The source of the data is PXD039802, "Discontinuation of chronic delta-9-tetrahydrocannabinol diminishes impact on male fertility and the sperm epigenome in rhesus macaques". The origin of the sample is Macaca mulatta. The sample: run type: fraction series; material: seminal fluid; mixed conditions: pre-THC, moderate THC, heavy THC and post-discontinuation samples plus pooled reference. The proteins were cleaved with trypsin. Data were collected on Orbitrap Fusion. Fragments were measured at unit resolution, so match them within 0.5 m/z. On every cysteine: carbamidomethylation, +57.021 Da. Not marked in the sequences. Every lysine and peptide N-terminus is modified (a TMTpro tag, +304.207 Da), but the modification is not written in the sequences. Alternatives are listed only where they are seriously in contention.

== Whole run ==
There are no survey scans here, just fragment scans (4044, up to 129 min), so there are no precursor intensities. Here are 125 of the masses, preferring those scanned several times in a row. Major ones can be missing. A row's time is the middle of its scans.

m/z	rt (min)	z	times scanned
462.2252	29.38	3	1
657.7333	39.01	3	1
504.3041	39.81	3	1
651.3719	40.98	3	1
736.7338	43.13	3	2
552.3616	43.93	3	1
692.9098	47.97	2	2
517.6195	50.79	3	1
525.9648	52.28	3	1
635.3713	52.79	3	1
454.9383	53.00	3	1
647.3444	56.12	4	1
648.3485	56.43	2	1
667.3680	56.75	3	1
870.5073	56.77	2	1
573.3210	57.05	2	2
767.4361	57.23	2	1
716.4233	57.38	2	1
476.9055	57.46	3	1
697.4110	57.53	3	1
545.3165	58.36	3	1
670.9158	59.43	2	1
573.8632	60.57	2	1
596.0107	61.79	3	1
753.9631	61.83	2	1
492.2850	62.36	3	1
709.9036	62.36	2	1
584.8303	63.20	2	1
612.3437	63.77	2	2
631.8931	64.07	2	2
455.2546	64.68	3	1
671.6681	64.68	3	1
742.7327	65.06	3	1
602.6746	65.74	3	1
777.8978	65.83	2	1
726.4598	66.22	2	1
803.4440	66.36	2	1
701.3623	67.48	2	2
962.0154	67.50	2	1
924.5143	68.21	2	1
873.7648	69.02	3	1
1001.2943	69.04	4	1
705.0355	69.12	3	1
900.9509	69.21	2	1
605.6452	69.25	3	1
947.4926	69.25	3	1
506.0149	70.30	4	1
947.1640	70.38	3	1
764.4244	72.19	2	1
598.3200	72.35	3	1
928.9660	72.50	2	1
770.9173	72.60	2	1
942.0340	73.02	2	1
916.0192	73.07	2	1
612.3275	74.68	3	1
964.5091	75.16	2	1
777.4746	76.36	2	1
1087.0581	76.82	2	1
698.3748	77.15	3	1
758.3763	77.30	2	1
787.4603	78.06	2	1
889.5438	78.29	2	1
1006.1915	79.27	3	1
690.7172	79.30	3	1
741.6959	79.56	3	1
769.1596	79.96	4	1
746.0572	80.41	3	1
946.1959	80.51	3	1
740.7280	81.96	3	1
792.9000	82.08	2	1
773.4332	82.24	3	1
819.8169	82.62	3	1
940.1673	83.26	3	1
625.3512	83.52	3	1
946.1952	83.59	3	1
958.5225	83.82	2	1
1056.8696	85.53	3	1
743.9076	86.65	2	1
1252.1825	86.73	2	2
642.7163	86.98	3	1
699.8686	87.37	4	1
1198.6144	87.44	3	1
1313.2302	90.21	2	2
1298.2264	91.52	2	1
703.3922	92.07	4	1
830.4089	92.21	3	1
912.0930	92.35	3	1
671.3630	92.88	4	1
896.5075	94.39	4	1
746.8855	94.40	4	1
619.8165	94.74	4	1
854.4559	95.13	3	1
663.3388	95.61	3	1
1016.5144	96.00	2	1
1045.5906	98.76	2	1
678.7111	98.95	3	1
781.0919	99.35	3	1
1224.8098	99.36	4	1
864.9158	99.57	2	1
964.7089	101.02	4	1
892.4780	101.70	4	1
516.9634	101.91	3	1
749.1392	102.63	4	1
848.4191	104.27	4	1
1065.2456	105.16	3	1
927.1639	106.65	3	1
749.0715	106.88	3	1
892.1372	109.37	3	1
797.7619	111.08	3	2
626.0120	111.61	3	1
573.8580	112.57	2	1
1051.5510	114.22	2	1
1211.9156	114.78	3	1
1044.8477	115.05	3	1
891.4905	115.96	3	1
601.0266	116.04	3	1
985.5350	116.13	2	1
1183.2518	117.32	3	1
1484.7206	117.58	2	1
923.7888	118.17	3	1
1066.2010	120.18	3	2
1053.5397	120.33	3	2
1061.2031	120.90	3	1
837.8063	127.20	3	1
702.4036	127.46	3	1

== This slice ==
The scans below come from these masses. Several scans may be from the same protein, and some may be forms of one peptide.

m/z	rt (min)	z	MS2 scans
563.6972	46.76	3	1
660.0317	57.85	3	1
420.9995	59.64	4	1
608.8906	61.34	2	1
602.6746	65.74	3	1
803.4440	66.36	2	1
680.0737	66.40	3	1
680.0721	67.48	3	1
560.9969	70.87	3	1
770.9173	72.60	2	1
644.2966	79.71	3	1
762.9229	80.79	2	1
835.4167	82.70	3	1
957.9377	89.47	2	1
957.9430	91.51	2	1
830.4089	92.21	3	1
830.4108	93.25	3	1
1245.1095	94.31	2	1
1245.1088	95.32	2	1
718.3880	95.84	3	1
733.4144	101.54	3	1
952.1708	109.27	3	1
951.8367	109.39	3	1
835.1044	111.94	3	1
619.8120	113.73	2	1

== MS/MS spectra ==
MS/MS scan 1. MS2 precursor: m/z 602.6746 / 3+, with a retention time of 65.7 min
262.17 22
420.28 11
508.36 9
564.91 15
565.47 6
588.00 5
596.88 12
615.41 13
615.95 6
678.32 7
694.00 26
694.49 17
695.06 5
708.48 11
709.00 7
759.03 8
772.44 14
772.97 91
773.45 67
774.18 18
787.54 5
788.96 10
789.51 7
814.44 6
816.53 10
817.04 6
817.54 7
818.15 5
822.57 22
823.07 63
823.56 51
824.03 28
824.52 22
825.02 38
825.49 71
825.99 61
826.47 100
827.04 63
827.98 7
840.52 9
Proposed sequence: DKYLTWESR
Assignment confidence: 0.99
Matched peaks:
772.97,b7 2+
694.00,y8 2+
262.17,y2
564.91,b4 2+
615.41,b5 2+
596.88,prec-H2O 3+
420.28,b1
708.48,b6 2+
816.53,b8 2+
508.36,b3 2+
678.32,y5

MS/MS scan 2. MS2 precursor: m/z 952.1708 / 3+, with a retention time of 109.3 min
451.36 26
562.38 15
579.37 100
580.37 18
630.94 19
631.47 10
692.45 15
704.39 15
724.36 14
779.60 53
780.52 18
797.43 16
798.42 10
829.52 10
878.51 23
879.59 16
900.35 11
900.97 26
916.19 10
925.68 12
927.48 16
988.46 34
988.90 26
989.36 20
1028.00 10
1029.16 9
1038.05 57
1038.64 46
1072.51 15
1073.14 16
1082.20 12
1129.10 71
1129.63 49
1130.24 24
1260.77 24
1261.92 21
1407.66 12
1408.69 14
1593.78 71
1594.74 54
Proposed sequence: VVGGEDSTDNEWPWVVSIQK picked at isotope +1
Assignment confidence: 0.90
Matched peaks:
579.37,y2
1593.78,b12
1129.10,b18-H2O 2+
1038.05,b16 2+
1594.74,b12 isotope
779.60,y4
988.46,b15 2+
451.36,y1
1260.77,y8
878.51,y5
1261.92,y8 isotope
630.94,y8 2+ or b10-H2O 2+
780.52,y4 isotope
580.37,y2 isotope
797.43,b12 2+
879.59,y5 isotope
704.39,b11 2+
692.45,y3
1072.51,b17-H2O 2+
562.38,y2-NH3
1407.66,b11

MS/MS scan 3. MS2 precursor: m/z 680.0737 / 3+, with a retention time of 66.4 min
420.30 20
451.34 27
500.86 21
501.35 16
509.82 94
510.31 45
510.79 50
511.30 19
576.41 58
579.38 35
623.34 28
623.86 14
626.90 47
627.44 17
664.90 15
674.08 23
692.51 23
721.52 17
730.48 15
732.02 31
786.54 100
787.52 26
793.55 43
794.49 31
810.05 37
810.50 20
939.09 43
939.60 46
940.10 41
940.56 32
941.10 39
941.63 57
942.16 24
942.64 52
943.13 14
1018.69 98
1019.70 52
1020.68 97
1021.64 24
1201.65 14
Proposed sequence: DGVPLPHPQTLQK
Assignment confidence: 0.99
Matched peaks:
786.54,b5
1018.69,y6
1020.68,b7
509.82,y6 2+
576.41,b3
1019.70,y6 isotope
626.90,y8 2+
793.55,y4
810.05,y12 2+
579.38,y2
732.02,y10 2+
623.34,b9 2+
451.34,y1
787.52,b5 isotope
1021.64,b7 isotope
692.51,y3
674.08,b10 2+
500.86,y6-H2O 2+
420.30,b1
721.52,b11-H2O 2+
730.48,b11 2+
664.90,b10-H2O 2+

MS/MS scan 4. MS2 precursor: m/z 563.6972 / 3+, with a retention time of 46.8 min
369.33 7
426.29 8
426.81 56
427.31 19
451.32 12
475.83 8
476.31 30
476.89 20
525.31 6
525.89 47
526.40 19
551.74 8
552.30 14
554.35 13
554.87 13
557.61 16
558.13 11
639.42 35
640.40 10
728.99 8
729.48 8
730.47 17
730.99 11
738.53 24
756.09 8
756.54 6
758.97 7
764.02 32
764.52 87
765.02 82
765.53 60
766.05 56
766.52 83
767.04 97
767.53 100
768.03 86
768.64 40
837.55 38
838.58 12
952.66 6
Proposed sequence: KDVVSTK
Assignment confidence: 0.99
Matched peaks:
426.81,b2 2+
525.89,b4 2+
837.55,y5
639.42,y3
476.31,b3 2+
738.53,y4
476.89,y6 2+
552.30,y2
451.32,y1
838.58,y5 isotope
640.40,y3 isotope
369.33,b1 2+
952.66,y6

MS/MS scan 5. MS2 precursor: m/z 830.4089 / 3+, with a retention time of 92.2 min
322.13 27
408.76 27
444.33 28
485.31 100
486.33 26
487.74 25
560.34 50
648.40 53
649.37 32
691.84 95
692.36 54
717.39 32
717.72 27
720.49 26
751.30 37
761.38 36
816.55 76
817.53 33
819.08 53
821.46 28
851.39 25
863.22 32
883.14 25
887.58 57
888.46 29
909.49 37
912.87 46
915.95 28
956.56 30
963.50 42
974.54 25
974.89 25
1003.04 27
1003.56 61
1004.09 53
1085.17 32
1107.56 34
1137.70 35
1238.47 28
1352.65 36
Proposed sequence: AAQAAVASYNMGSN(deam)SLYYFR
Assignment confidence: 0.98
Matched peaks:
485.31,y3
691.84,b11 2+
816.55,b6
887.58,b7
648.40,y4
963.50,y7
1352.65,y11
761.38,y5
1137.70,b9
1107.56,y9
817.53,b6 isotope
717.39,b5
956.56,b8-H2O
888.46,b7 isotope
821.46,b14 2+
444.33,b7 2+
1238.47,y10
1003.04,b17 2+
408.76,b6 2+
322.13,y2
720.49,b12 2+
486.33,y3 isotope
974.54,b8
487.74,b8 2+

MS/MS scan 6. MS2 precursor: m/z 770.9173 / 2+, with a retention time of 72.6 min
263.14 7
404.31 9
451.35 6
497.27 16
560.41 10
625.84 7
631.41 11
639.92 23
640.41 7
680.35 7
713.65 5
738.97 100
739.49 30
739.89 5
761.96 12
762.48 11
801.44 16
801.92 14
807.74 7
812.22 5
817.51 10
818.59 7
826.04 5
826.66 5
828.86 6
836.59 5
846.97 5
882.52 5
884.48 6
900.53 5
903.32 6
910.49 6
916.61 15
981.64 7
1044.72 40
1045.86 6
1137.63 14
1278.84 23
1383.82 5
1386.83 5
Proposed sequence: VGVAWVQPHPM(ox)
Assignment confidence: 0.99
Matched peaks:
1044.72,b7
639.92,b9 2+
1278.84,b9
497.27,y4
916.61,b6
1137.63,y10
761.96,prec-H2O 2+
631.41,b4
817.51,b5
560.41,b3
404.31,b1
263.14,y2
818.59,b5 isotope
981.64,y8
1045.86,b7 isotope
910.49,y7

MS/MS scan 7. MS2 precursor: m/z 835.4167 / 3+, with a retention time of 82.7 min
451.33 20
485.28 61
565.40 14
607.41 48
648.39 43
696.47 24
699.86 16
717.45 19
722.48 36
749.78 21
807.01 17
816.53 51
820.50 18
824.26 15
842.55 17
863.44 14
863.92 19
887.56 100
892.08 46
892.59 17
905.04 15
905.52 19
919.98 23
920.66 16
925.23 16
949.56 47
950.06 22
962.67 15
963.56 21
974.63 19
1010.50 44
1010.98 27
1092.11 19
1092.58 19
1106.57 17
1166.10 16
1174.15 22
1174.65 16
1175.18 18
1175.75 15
Relative to scan 5, this peptide measures about 15.02 Da heavier. The peaks in common include that scan's b5, b6, b7, b8, y3 and y4. Shifted by that mass, divided by the ion's charge: scan 5's b17 2+ to 1010.50.
Proposed sequence: AAQAAVASYNM(ox)GSNSLYYFR
Assignment confidence: 0.90
Matched peaks:
887.56,b7
485.28,y3
816.53,b6
1010.50,b17 2+
648.39,y4
919.98,b16-H2O 2+
717.45,b5
974.63,b8
1092.11,b18 2+
1106.57,y9
699.86,b11 2+
863.44,b15-H2O 2+

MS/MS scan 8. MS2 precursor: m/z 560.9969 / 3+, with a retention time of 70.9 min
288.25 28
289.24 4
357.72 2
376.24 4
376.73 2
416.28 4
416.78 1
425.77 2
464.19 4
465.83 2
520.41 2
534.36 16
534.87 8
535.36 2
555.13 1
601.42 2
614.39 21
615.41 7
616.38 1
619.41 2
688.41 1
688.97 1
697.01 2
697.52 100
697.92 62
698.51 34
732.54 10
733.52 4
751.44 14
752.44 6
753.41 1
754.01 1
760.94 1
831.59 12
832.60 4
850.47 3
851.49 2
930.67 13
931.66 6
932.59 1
Proposed sequence: NLSLVVHGPGDLR
Assignment confidence: 0.99
Matched peaks:
697.52,b11 2+
288.25,y2
614.39,y6
534.36,b7 2+
751.44,y7
930.67,b6
831.59,b5
732.54,b4
615.41,y6 isotope
931.66,b6 isotope
752.44,y7 isotope
832.60,b5 isotope
376.24,y7 2+
733.52,b4 isotope
850.47,y8
601.42,b3-H2O
619.41,b3
425.77,y8 2+
851.49,y8 isotope

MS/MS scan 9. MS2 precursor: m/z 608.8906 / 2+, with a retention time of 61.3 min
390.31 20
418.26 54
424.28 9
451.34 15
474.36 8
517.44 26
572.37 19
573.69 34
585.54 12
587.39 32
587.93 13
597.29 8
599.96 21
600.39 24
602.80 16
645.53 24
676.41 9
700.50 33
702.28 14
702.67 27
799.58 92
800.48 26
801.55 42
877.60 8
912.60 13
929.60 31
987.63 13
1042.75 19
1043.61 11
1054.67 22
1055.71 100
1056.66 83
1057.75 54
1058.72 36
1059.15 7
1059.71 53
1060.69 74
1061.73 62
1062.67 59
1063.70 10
Proposed sequence: IVQGVQLR
Assignment confidence: 0.99
Matched peaks:
799.58,y7
418.26,b1
801.55,b5
700.50,y6
929.60,b6
517.44,b2
800.48,y7 isotope
645.53,b3
599.96,prec-H2O 2+
390.31,a1
572.37,y5
1042.75,b7
912.60,b6-NH3
1043.61,b7 isotope

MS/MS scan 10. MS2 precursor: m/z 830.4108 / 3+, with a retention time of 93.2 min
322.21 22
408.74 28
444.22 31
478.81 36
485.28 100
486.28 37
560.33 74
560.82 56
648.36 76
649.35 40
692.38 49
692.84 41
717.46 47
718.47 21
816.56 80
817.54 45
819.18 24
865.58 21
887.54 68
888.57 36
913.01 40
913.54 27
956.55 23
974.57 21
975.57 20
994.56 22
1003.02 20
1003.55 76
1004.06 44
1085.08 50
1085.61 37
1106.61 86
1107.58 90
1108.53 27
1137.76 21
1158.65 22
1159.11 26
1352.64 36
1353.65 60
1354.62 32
Same precursor as scan 5. A modification may sit on another residue here, which would move the fragments between the two sites. Recurring here: scan 5's b7, b8, b9, b17 2+, y2, y3, y4 and y11.
Proposed sequence: AAQAAVASYN(deam)MGSNSLYYFR
Assignment confidence: 0.70
Alternative assignments: AAQAAVASYNMGSN(deam)SLYYFR (confidence 0.15)
Localization is not certain.
Matched peaks under the best match:
485.28,y3
1106.61,y9
816.56,b6
648.36,y4
887.54,b7
692.38,b11 2+
717.46,b5
817.54,b6 isotope
649.35,y4 isotope
486.28,y3 isotope
1352.64,y11
888.57,b7 isotope
408.74,b6 2+
913.54,y16-H2O 2+
956.55,b8-H2O
322.21,y2
974.57,b8
718.47,b5 isotope
1137.76,b9
1003.02,b17 2+

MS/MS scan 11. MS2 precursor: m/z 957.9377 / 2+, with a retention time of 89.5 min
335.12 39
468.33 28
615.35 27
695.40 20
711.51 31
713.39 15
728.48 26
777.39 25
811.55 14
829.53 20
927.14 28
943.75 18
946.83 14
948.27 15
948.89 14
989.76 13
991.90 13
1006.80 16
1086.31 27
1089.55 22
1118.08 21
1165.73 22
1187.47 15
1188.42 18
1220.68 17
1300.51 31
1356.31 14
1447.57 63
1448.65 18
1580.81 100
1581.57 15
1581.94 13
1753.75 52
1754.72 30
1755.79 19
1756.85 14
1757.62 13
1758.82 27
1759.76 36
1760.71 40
Proposed sequence: YFLTMEMGSTDCR
Assignment confidence: 0.99
Matched peaks:
1580.81,b11
1447.57,y12
335.12,y2
1300.51,y11
468.33,b1
615.35,b2
1086.31,y9
728.48,b3
1089.55,b6
829.53,b4
695.40,y6
1448.65,y12 isotope
1220.68,b7
1187.47,y10
948.89,prec-H2O 2+
811.55,b4-H2O

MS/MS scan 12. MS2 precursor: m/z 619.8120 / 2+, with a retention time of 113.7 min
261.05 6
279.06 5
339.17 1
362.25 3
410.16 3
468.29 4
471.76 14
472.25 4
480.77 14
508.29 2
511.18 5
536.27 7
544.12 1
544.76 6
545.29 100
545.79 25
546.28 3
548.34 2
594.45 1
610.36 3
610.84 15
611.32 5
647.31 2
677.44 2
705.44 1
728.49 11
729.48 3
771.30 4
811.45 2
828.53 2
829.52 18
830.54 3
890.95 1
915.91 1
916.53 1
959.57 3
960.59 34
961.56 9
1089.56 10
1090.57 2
Compared with scan 11, this peptide measures about 676.25 Da lighter. Shared peaks include scan 11's b1, b3, b4 and b6. Moved by the same mass: scan 11's y9 to 410.16 (y3 here), y10 to 511.18 (y4 here), y12 to 771.30 (y6 here).
Proposed sequence: YFLTMEM
Assignment confidence: 0.99
Matched peaks:
960.59,b5
829.52,b4
610.84,prec-H2O 2+
728.49,b3
1089.56,b6
961.56,b5 isotope
261.05,y2-H2O
511.18,y4
279.06,y2
468.29,b1
771.30,y6
410.16,y3
830.54,b4 isotope
729.48,b3 isotope
811.45,b4-H2O
1090.57,b6 isotope

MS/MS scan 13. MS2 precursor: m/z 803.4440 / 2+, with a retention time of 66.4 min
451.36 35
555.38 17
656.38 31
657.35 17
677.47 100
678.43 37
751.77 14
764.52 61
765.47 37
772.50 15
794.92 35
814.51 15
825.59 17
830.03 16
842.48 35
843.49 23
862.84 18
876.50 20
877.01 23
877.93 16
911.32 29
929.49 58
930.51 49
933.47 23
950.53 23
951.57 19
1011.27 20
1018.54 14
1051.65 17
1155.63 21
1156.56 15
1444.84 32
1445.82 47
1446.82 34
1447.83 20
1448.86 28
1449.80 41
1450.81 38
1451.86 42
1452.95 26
Proposed sequence: SYTWSPEK
Assignment confidence: 0.99
Matched peaks:
677.47,y3
764.52,y4
929.49,b5
678.43,y3 isotope
765.47,y4 isotope
842.48,b4
451.36,y1
656.38,b3
933.47,y5-NH3
950.53,y5
843.49,b4 isotope
1155.63,b7
1051.65,y6
555.38,b2
657.35,b3 isotope
814.51,a4
1156.56,b7 isotope

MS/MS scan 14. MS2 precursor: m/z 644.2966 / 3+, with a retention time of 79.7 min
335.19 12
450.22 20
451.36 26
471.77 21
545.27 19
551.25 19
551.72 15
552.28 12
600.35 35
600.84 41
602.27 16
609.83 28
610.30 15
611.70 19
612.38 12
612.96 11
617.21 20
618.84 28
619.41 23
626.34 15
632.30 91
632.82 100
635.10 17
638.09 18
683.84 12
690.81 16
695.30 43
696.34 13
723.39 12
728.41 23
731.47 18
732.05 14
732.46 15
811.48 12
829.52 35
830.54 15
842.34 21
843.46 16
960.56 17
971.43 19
Against scan 11, this peptide measures about 16.01 Da heavier. Recurring here: that scan's b3, b4, y2 and y6.
Proposed sequence: YFLTMEM(ox)GSTDCR
Assignment confidence: 0.99
Matched peaks:
695.30,y6
829.52,b4
609.83,b7-H2O 2+
618.84,b7 2+
728.41,b3
842.34,y7
450.22,y3
551.25,y4
545.27,b6 2+
971.43,y8
960.56,b5
690.81,b9 2+
602.27,y10 2+
551.72,y9 2+
830.54,b4 isotope
696.34,y6 isotope
811.48,b4-H2O
335.19,y2

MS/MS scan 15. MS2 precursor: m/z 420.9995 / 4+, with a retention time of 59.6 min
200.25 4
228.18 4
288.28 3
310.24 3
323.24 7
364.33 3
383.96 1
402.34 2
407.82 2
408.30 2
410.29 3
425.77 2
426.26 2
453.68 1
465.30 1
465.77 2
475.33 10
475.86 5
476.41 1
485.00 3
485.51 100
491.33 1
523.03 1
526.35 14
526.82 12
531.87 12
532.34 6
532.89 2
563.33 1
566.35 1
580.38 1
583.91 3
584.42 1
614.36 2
Proposed sequence: NLSLVVHGPGDLR
Assignment confidence: 0.90
Matched peaks:
531.87,y10 2+
475.33,y9 2+
532.34,b2
288.28,y2
425.77,y8 2+

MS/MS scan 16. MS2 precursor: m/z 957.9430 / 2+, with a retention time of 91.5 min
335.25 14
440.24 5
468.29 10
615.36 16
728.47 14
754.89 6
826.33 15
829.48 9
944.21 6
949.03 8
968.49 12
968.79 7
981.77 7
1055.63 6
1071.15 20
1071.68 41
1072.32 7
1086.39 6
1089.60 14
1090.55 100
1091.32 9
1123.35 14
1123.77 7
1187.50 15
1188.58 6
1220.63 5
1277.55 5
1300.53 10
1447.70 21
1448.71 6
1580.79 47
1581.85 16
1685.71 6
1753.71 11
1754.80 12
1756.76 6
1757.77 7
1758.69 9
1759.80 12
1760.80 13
Same precursor as scan 11, but 2 min later. Shared peaks include scan 11's b4, b6, b7, b11, y2, y9, y10 and y11.
Proposed sequence: YFLTMEMGSTDCR
Assignment confidence: 0.99
Matched peaks:
1580.79,b11
1071.68,b6-H2O
1447.70,y12 or b10-H2O
615.36,b2
1581.85,b11 isotope
826.33,y7
1187.50,y10
1089.60,b6
728.47,b3
335.25,y2
468.29,b1
1300.53,y11
829.48,b4
949.03,prec-H2O 2+
1188.58,y10 isotope
1086.39,y9
440.24,a1
1277.55,b8
1220.63,b7

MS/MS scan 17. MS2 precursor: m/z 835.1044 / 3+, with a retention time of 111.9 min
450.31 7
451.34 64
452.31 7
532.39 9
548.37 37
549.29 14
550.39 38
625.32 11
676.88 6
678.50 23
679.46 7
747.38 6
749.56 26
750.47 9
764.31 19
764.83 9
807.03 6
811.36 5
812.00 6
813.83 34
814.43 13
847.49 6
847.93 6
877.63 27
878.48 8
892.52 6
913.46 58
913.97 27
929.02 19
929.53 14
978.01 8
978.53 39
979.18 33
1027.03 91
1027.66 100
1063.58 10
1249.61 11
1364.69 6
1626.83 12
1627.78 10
Proposed sequence: EDSLQDAWDYVQAQVK
Assignment confidence: 0.99
Matched peaks:
1027.03,b15 2+
451.34,y1
913.46,b13 2+
550.39,y2
813.83,y11 2+ or b11 2+
877.63,y5
749.56,y4
678.50,y3
764.31,b10 2+
1626.83,b11 or y11
1249.61,b8
625.32,b8 2+
1063.58,b7
750.47,y4 isotope
532.39,y2-H2O or b7 2+
878.48,y5 isotope
452.31,y1 isotope
679.46,y3 isotope
747.38,y10-H2O 2+
1364.69,b9

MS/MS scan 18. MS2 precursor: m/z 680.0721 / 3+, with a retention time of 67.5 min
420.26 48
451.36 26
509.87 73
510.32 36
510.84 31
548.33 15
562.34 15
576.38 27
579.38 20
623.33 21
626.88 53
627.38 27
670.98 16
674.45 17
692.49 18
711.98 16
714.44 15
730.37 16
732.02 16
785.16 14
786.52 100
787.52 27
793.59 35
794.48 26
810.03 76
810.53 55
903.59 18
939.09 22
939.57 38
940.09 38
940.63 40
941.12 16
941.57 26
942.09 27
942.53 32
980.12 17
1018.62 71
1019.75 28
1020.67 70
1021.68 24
Same precursor as scan 3. Shared peaks include scan 3's y2, y3, y4, y6, y6 2+, y8 2+, y10 2+ and y12 2+.
Proposed sequence: DGVPLPHPQTLQK
Assignment confidence: 0.99
Matched peaks:
786.52,b5
810.03,y12 2+
509.87,y6 2+
1018.62,y6
1020.67,b7
626.88,y8 2+
420.26,b1
793.59,y4
1019.75,y6 isotope
787.52,b5 isotope
576.38,b3
451.36,y1
1021.68,b7 isotope
623.33,b9 2+
579.38,y2
903.59,y5-H2O
692.49,y3
732.02,y10 2+
730.37,b11 2+
548.33,a3

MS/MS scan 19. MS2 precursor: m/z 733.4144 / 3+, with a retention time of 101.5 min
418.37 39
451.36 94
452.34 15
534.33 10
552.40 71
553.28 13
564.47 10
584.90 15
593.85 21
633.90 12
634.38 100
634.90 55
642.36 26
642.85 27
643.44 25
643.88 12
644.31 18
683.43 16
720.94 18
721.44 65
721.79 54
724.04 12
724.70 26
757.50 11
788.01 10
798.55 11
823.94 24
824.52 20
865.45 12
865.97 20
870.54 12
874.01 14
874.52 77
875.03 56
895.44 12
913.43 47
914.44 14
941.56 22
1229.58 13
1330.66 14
Proposed sequence: IPELLASGTVDDMTK
Assignment confidence: 0.99
Matched peaks:
634.38,b10-H2O 2+
451.36,y1
874.52,b14 2+
552.40,y2
721.44,y11 2+
913.43,y5
418.37,b1
823.94,b13 2+
941.56,b6
593.85,b9 2+
683.43,y3
584.90,b9-H2O 2+
452.34,y1 isotope
914.44,y5 isotope
553.28,y2 isotope
870.54,b5
895.44,y5-H2O
865.45,b14-H2O 2+
798.55,y4
757.50,b4
534.33,y2-H2O or b8-H2O 2+

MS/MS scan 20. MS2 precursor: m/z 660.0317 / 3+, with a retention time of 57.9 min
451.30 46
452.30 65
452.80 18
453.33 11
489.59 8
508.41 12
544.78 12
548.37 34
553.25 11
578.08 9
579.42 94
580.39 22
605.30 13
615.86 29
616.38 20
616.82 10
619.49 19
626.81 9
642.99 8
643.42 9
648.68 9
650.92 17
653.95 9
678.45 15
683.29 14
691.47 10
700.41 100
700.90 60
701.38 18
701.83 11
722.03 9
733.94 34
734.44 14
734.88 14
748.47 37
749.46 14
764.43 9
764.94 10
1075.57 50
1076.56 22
Proposed sequence: QDLSPDDPQVQK
Assignment confidence: 0.99
Matched peaks:
700.41,b10 2+
579.42,y2
452.30,y5 2+
1075.57,b7
451.30,y1
748.47,b4
548.37,b2
615.86,y8 2+
580.39,y2 isotope
1076.56,b7 isotope
678.45,y3
749.46,b4 isotope
691.47,b10-H2O 2+
764.43,b11 2+ or y11-H2O 2+
643.42,b3-H2O

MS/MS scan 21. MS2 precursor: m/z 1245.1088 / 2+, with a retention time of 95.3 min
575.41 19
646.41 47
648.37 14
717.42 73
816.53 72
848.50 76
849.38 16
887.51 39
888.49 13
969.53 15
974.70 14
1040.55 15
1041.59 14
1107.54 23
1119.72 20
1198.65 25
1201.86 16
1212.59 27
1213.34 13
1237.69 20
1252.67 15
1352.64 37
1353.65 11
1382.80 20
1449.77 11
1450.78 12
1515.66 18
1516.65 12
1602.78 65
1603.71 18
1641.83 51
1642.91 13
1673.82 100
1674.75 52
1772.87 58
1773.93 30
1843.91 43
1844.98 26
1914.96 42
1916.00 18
The same neutral mass as scan 5, at another charge, but 3 min later. Recurring here: that scan's b5, b6, b7, b8, y4, y9 and y11.
Proposed sequence: AAQAAVASYNMGSN(deam)SLYYFR
Assignment confidence: 0.95
Matched peaks:
1673.82,y14
848.50,y6
717.42,b5
816.53,b6
1602.78,y13
1772.87,y15
1674.75,y14 isotope
1641.83,b14
646.41,b4
1843.91,y16
1914.96,y17
887.51,b7
1352.64,y11
1773.93,y15 isotope
1844.98,y16 isotope
1107.54,y9
1119.72,b9-H2O
1382.80,b11
575.41,b3
1515.66,y12
1916.00,y17 isotope
1603.71,y13 isotope
849.38,y6 isotope
648.37,y4
974.70,b8
888.49,b7 isotope
1642.91,b14 isotope
1516.65,y12 isotope
1353.65,y11 isotope

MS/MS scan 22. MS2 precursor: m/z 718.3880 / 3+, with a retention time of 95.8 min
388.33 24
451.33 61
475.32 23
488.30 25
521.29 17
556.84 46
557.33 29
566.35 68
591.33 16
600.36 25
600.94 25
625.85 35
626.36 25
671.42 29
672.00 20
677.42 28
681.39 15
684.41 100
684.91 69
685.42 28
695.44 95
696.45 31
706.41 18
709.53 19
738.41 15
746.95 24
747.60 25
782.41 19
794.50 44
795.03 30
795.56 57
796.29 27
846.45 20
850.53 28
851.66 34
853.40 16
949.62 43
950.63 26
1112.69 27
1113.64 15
Proposed sequence: IEFGVVYSCVEDK
Assignment confidence: 0.99
Matched peaks:
695.44,y3
566.35,y2
451.33,y1
556.84,b7 2+
794.50,y4
949.62,b6
696.45,y3 isotope
671.42,b9-H2O 2+
850.53,b5
677.42,y3-H2O
1112.69,b7
950.63,b6 isotope
600.36,b8 2+
475.32,b6 2+
521.29,y6 2+
591.33,b8-H2O 2+
1113.64,b7 isotope

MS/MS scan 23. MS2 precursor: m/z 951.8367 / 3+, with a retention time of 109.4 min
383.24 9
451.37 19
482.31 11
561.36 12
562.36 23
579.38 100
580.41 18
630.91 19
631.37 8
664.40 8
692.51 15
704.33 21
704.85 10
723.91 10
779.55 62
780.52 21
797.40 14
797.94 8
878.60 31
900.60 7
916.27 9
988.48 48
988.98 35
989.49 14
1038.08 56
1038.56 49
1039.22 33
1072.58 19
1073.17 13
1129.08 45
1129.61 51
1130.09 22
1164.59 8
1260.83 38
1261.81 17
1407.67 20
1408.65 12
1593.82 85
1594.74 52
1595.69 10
Proposed sequence: VVGGEDSTDNEWPWVVSIQK
Assignment confidence: 0.90
Matched peaks:
579.38,y2
1593.82,b12
779.55,y4
1038.08,b16 2+
1594.74,b12 isotope
988.48,b15 2+
1129.08,b18-H2O 2+
1260.83,y8
878.60,y5
562.36,y2-NH3
704.33,b11 2+
780.52,y4 isotope
1407.67,b11
630.91,y8 2+ or b10-H2O 2+
1072.58,b17-H2O 2+
451.37,y1
580.41,y2 isotope
1261.81,y8 isotope
692.51,y3
797.40,b12 2+
1408.65,b11 isotope
561.36,y2-H2O
723.91,y9 2+
1164.59,b9

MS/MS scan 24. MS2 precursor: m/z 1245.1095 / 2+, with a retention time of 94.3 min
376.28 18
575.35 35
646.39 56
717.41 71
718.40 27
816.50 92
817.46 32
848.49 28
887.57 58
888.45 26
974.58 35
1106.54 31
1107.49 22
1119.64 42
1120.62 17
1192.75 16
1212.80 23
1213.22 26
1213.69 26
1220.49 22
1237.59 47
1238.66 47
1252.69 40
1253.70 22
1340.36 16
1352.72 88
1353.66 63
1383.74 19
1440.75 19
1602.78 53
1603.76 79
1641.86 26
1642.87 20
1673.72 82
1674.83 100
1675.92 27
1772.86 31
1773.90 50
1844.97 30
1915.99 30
Same neutral mass as scan 5, at another charge, but 2 min later. A modification may sit on another residue here, which would move the fragments between the two sites. Recurring here: scan 5's b5, b6, b7, b8 and y11.
Proposed sequence: AAQAAVASYN(deam)MGSNSLYYFR
Assignment confidence: 0.99
Matched peaks:
1674.83,y14 isotope
816.50,b6
1352.72,y11
1673.72,y14
717.41,b5
1353.66,y11 isotope
887.57,b7
646.39,b4
1602.78,y13
1237.59,y10
1119.64,b9-H2O
1252.69,b10
575.35,b3
974.58,b8
817.46,b6 isotope
1106.54,y9
1772.86,y15
848.49,y6
718.40,b5 isotope
888.45,b7 isotope
1641.86,b14
1253.70,b10 isotope
1220.49,y10-NH3
1107.49,y9 isotope
1642.87,b14 isotope
1440.75,b12
1383.74,b11
376.28,b1

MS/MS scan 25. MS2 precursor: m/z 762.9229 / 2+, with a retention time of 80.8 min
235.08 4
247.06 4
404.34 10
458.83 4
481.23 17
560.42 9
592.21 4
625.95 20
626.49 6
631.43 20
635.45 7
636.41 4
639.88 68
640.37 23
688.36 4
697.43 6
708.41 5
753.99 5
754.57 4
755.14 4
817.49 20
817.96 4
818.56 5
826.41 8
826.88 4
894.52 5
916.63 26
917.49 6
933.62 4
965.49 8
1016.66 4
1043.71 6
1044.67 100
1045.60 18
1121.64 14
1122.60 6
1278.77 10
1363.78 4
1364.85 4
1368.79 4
Against scan 6, the neutral mass is about 15.99 Da lighter. Shared peaks include that scan's b1, b3, b4, b5, b6, b7, b9 and b9 2+. Shifted by that mass: that scan's y2 to 247.06, y4 to 481.23, y7 to 894.52, y8 to 965.49, y10 to 1121.64.
Proposed sequence: VGVAWVQPHPM
Assignment confidence: 0.99
Matched peaks:
1044.67,b7
639.88,b9 2+
916.63,b6
817.49,b5
631.43,b4
1045.60,b7 isotope
481.23,y4
1121.64,y10
1278.77,b9
404.34,b1
560.42,b3
965.49,y8
917.49,b6 isotope
1122.60,y10 isotope
708.41,y6
894.52,y7
753.99,prec-H2O 2+
1016.66,a7
247.06,y2
592.21,y5-NH3

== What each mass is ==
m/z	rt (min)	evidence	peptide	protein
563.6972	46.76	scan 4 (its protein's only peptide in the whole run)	KDVVSTK	CLEC3B (rests on one peptide)
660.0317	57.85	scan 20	QDLSPDDPQVQK	CST6
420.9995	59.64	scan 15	NLSLVVHGPGDLR	SORD
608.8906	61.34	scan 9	IVQGVQLR	PRSS22
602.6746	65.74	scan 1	DKYLTWESR	Ig-like domain-containing protein (H9H2V9)
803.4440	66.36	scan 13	SYTWSPEK	PLA2G15
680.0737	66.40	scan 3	DGVPLPHPQTLQK	PRSS22
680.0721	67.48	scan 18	DGVPLPHPQTLQK	PRSS22
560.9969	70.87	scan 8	NLSLVVHGPGDLR	SORD
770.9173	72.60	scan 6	VGVAWVQPHPM(ox)	PRSS22
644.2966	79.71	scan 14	YFLTMEM(ox)GSTDCR	CST6
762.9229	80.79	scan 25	VGVAWVQPHPM	PRSS22
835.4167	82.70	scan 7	AAQAAVASYNM(ox)GSNSLYYFR	CST6
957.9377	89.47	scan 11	YFLTMEMGSTDCR	CST6
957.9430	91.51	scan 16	YFLTMEMGSTDCR	CST6
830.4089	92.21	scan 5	AAQAAVASYNMGSN(deam)SLYYFR	CST6
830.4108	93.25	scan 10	AAQAAVASYN(deam)MGSNSLYYFR (site uncertain)	CST6
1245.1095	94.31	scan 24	AAQAAVASYN(deam)MGSNSLYYFR	CST6
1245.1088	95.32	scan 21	AAQAAVASYNMGSN(deam)SLYYFR	CST6
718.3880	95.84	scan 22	IEFGVVYSCVEDK	IMPA1
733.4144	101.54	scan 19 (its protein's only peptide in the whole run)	IPELLASGTVDDMTK	SERPINB1 (rests on one peptide)
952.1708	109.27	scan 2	VVGGEDSTDNEWPWVVSIQK picked at isotope +1	PRSS22
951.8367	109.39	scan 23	VVGGEDSTDNEWPWVVSIQK	PRSS22
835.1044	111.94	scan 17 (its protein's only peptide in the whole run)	EDSLQDAWDYVQAQVK	CD82 (rests on one peptide)
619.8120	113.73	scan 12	YFLTMEM	CST6

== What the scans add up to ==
- Scans 2, 3, 6, 9, 18, 23 and 25: 4 peptides of Serine protease 22 (PRSS22, A0A1D5R5A4). These scans cover residues 156-175, 227-237, 291-303 and 394-401 of its 423 residues.
- Scans 5, 7, 10, 11, 12, 14, 16, 20, 21 and 24: 4 peptides of Cystatin E/M (CST6, A0A5F8AIP9). These scans cover residues 47-78 and 95-107 of its 157 residues.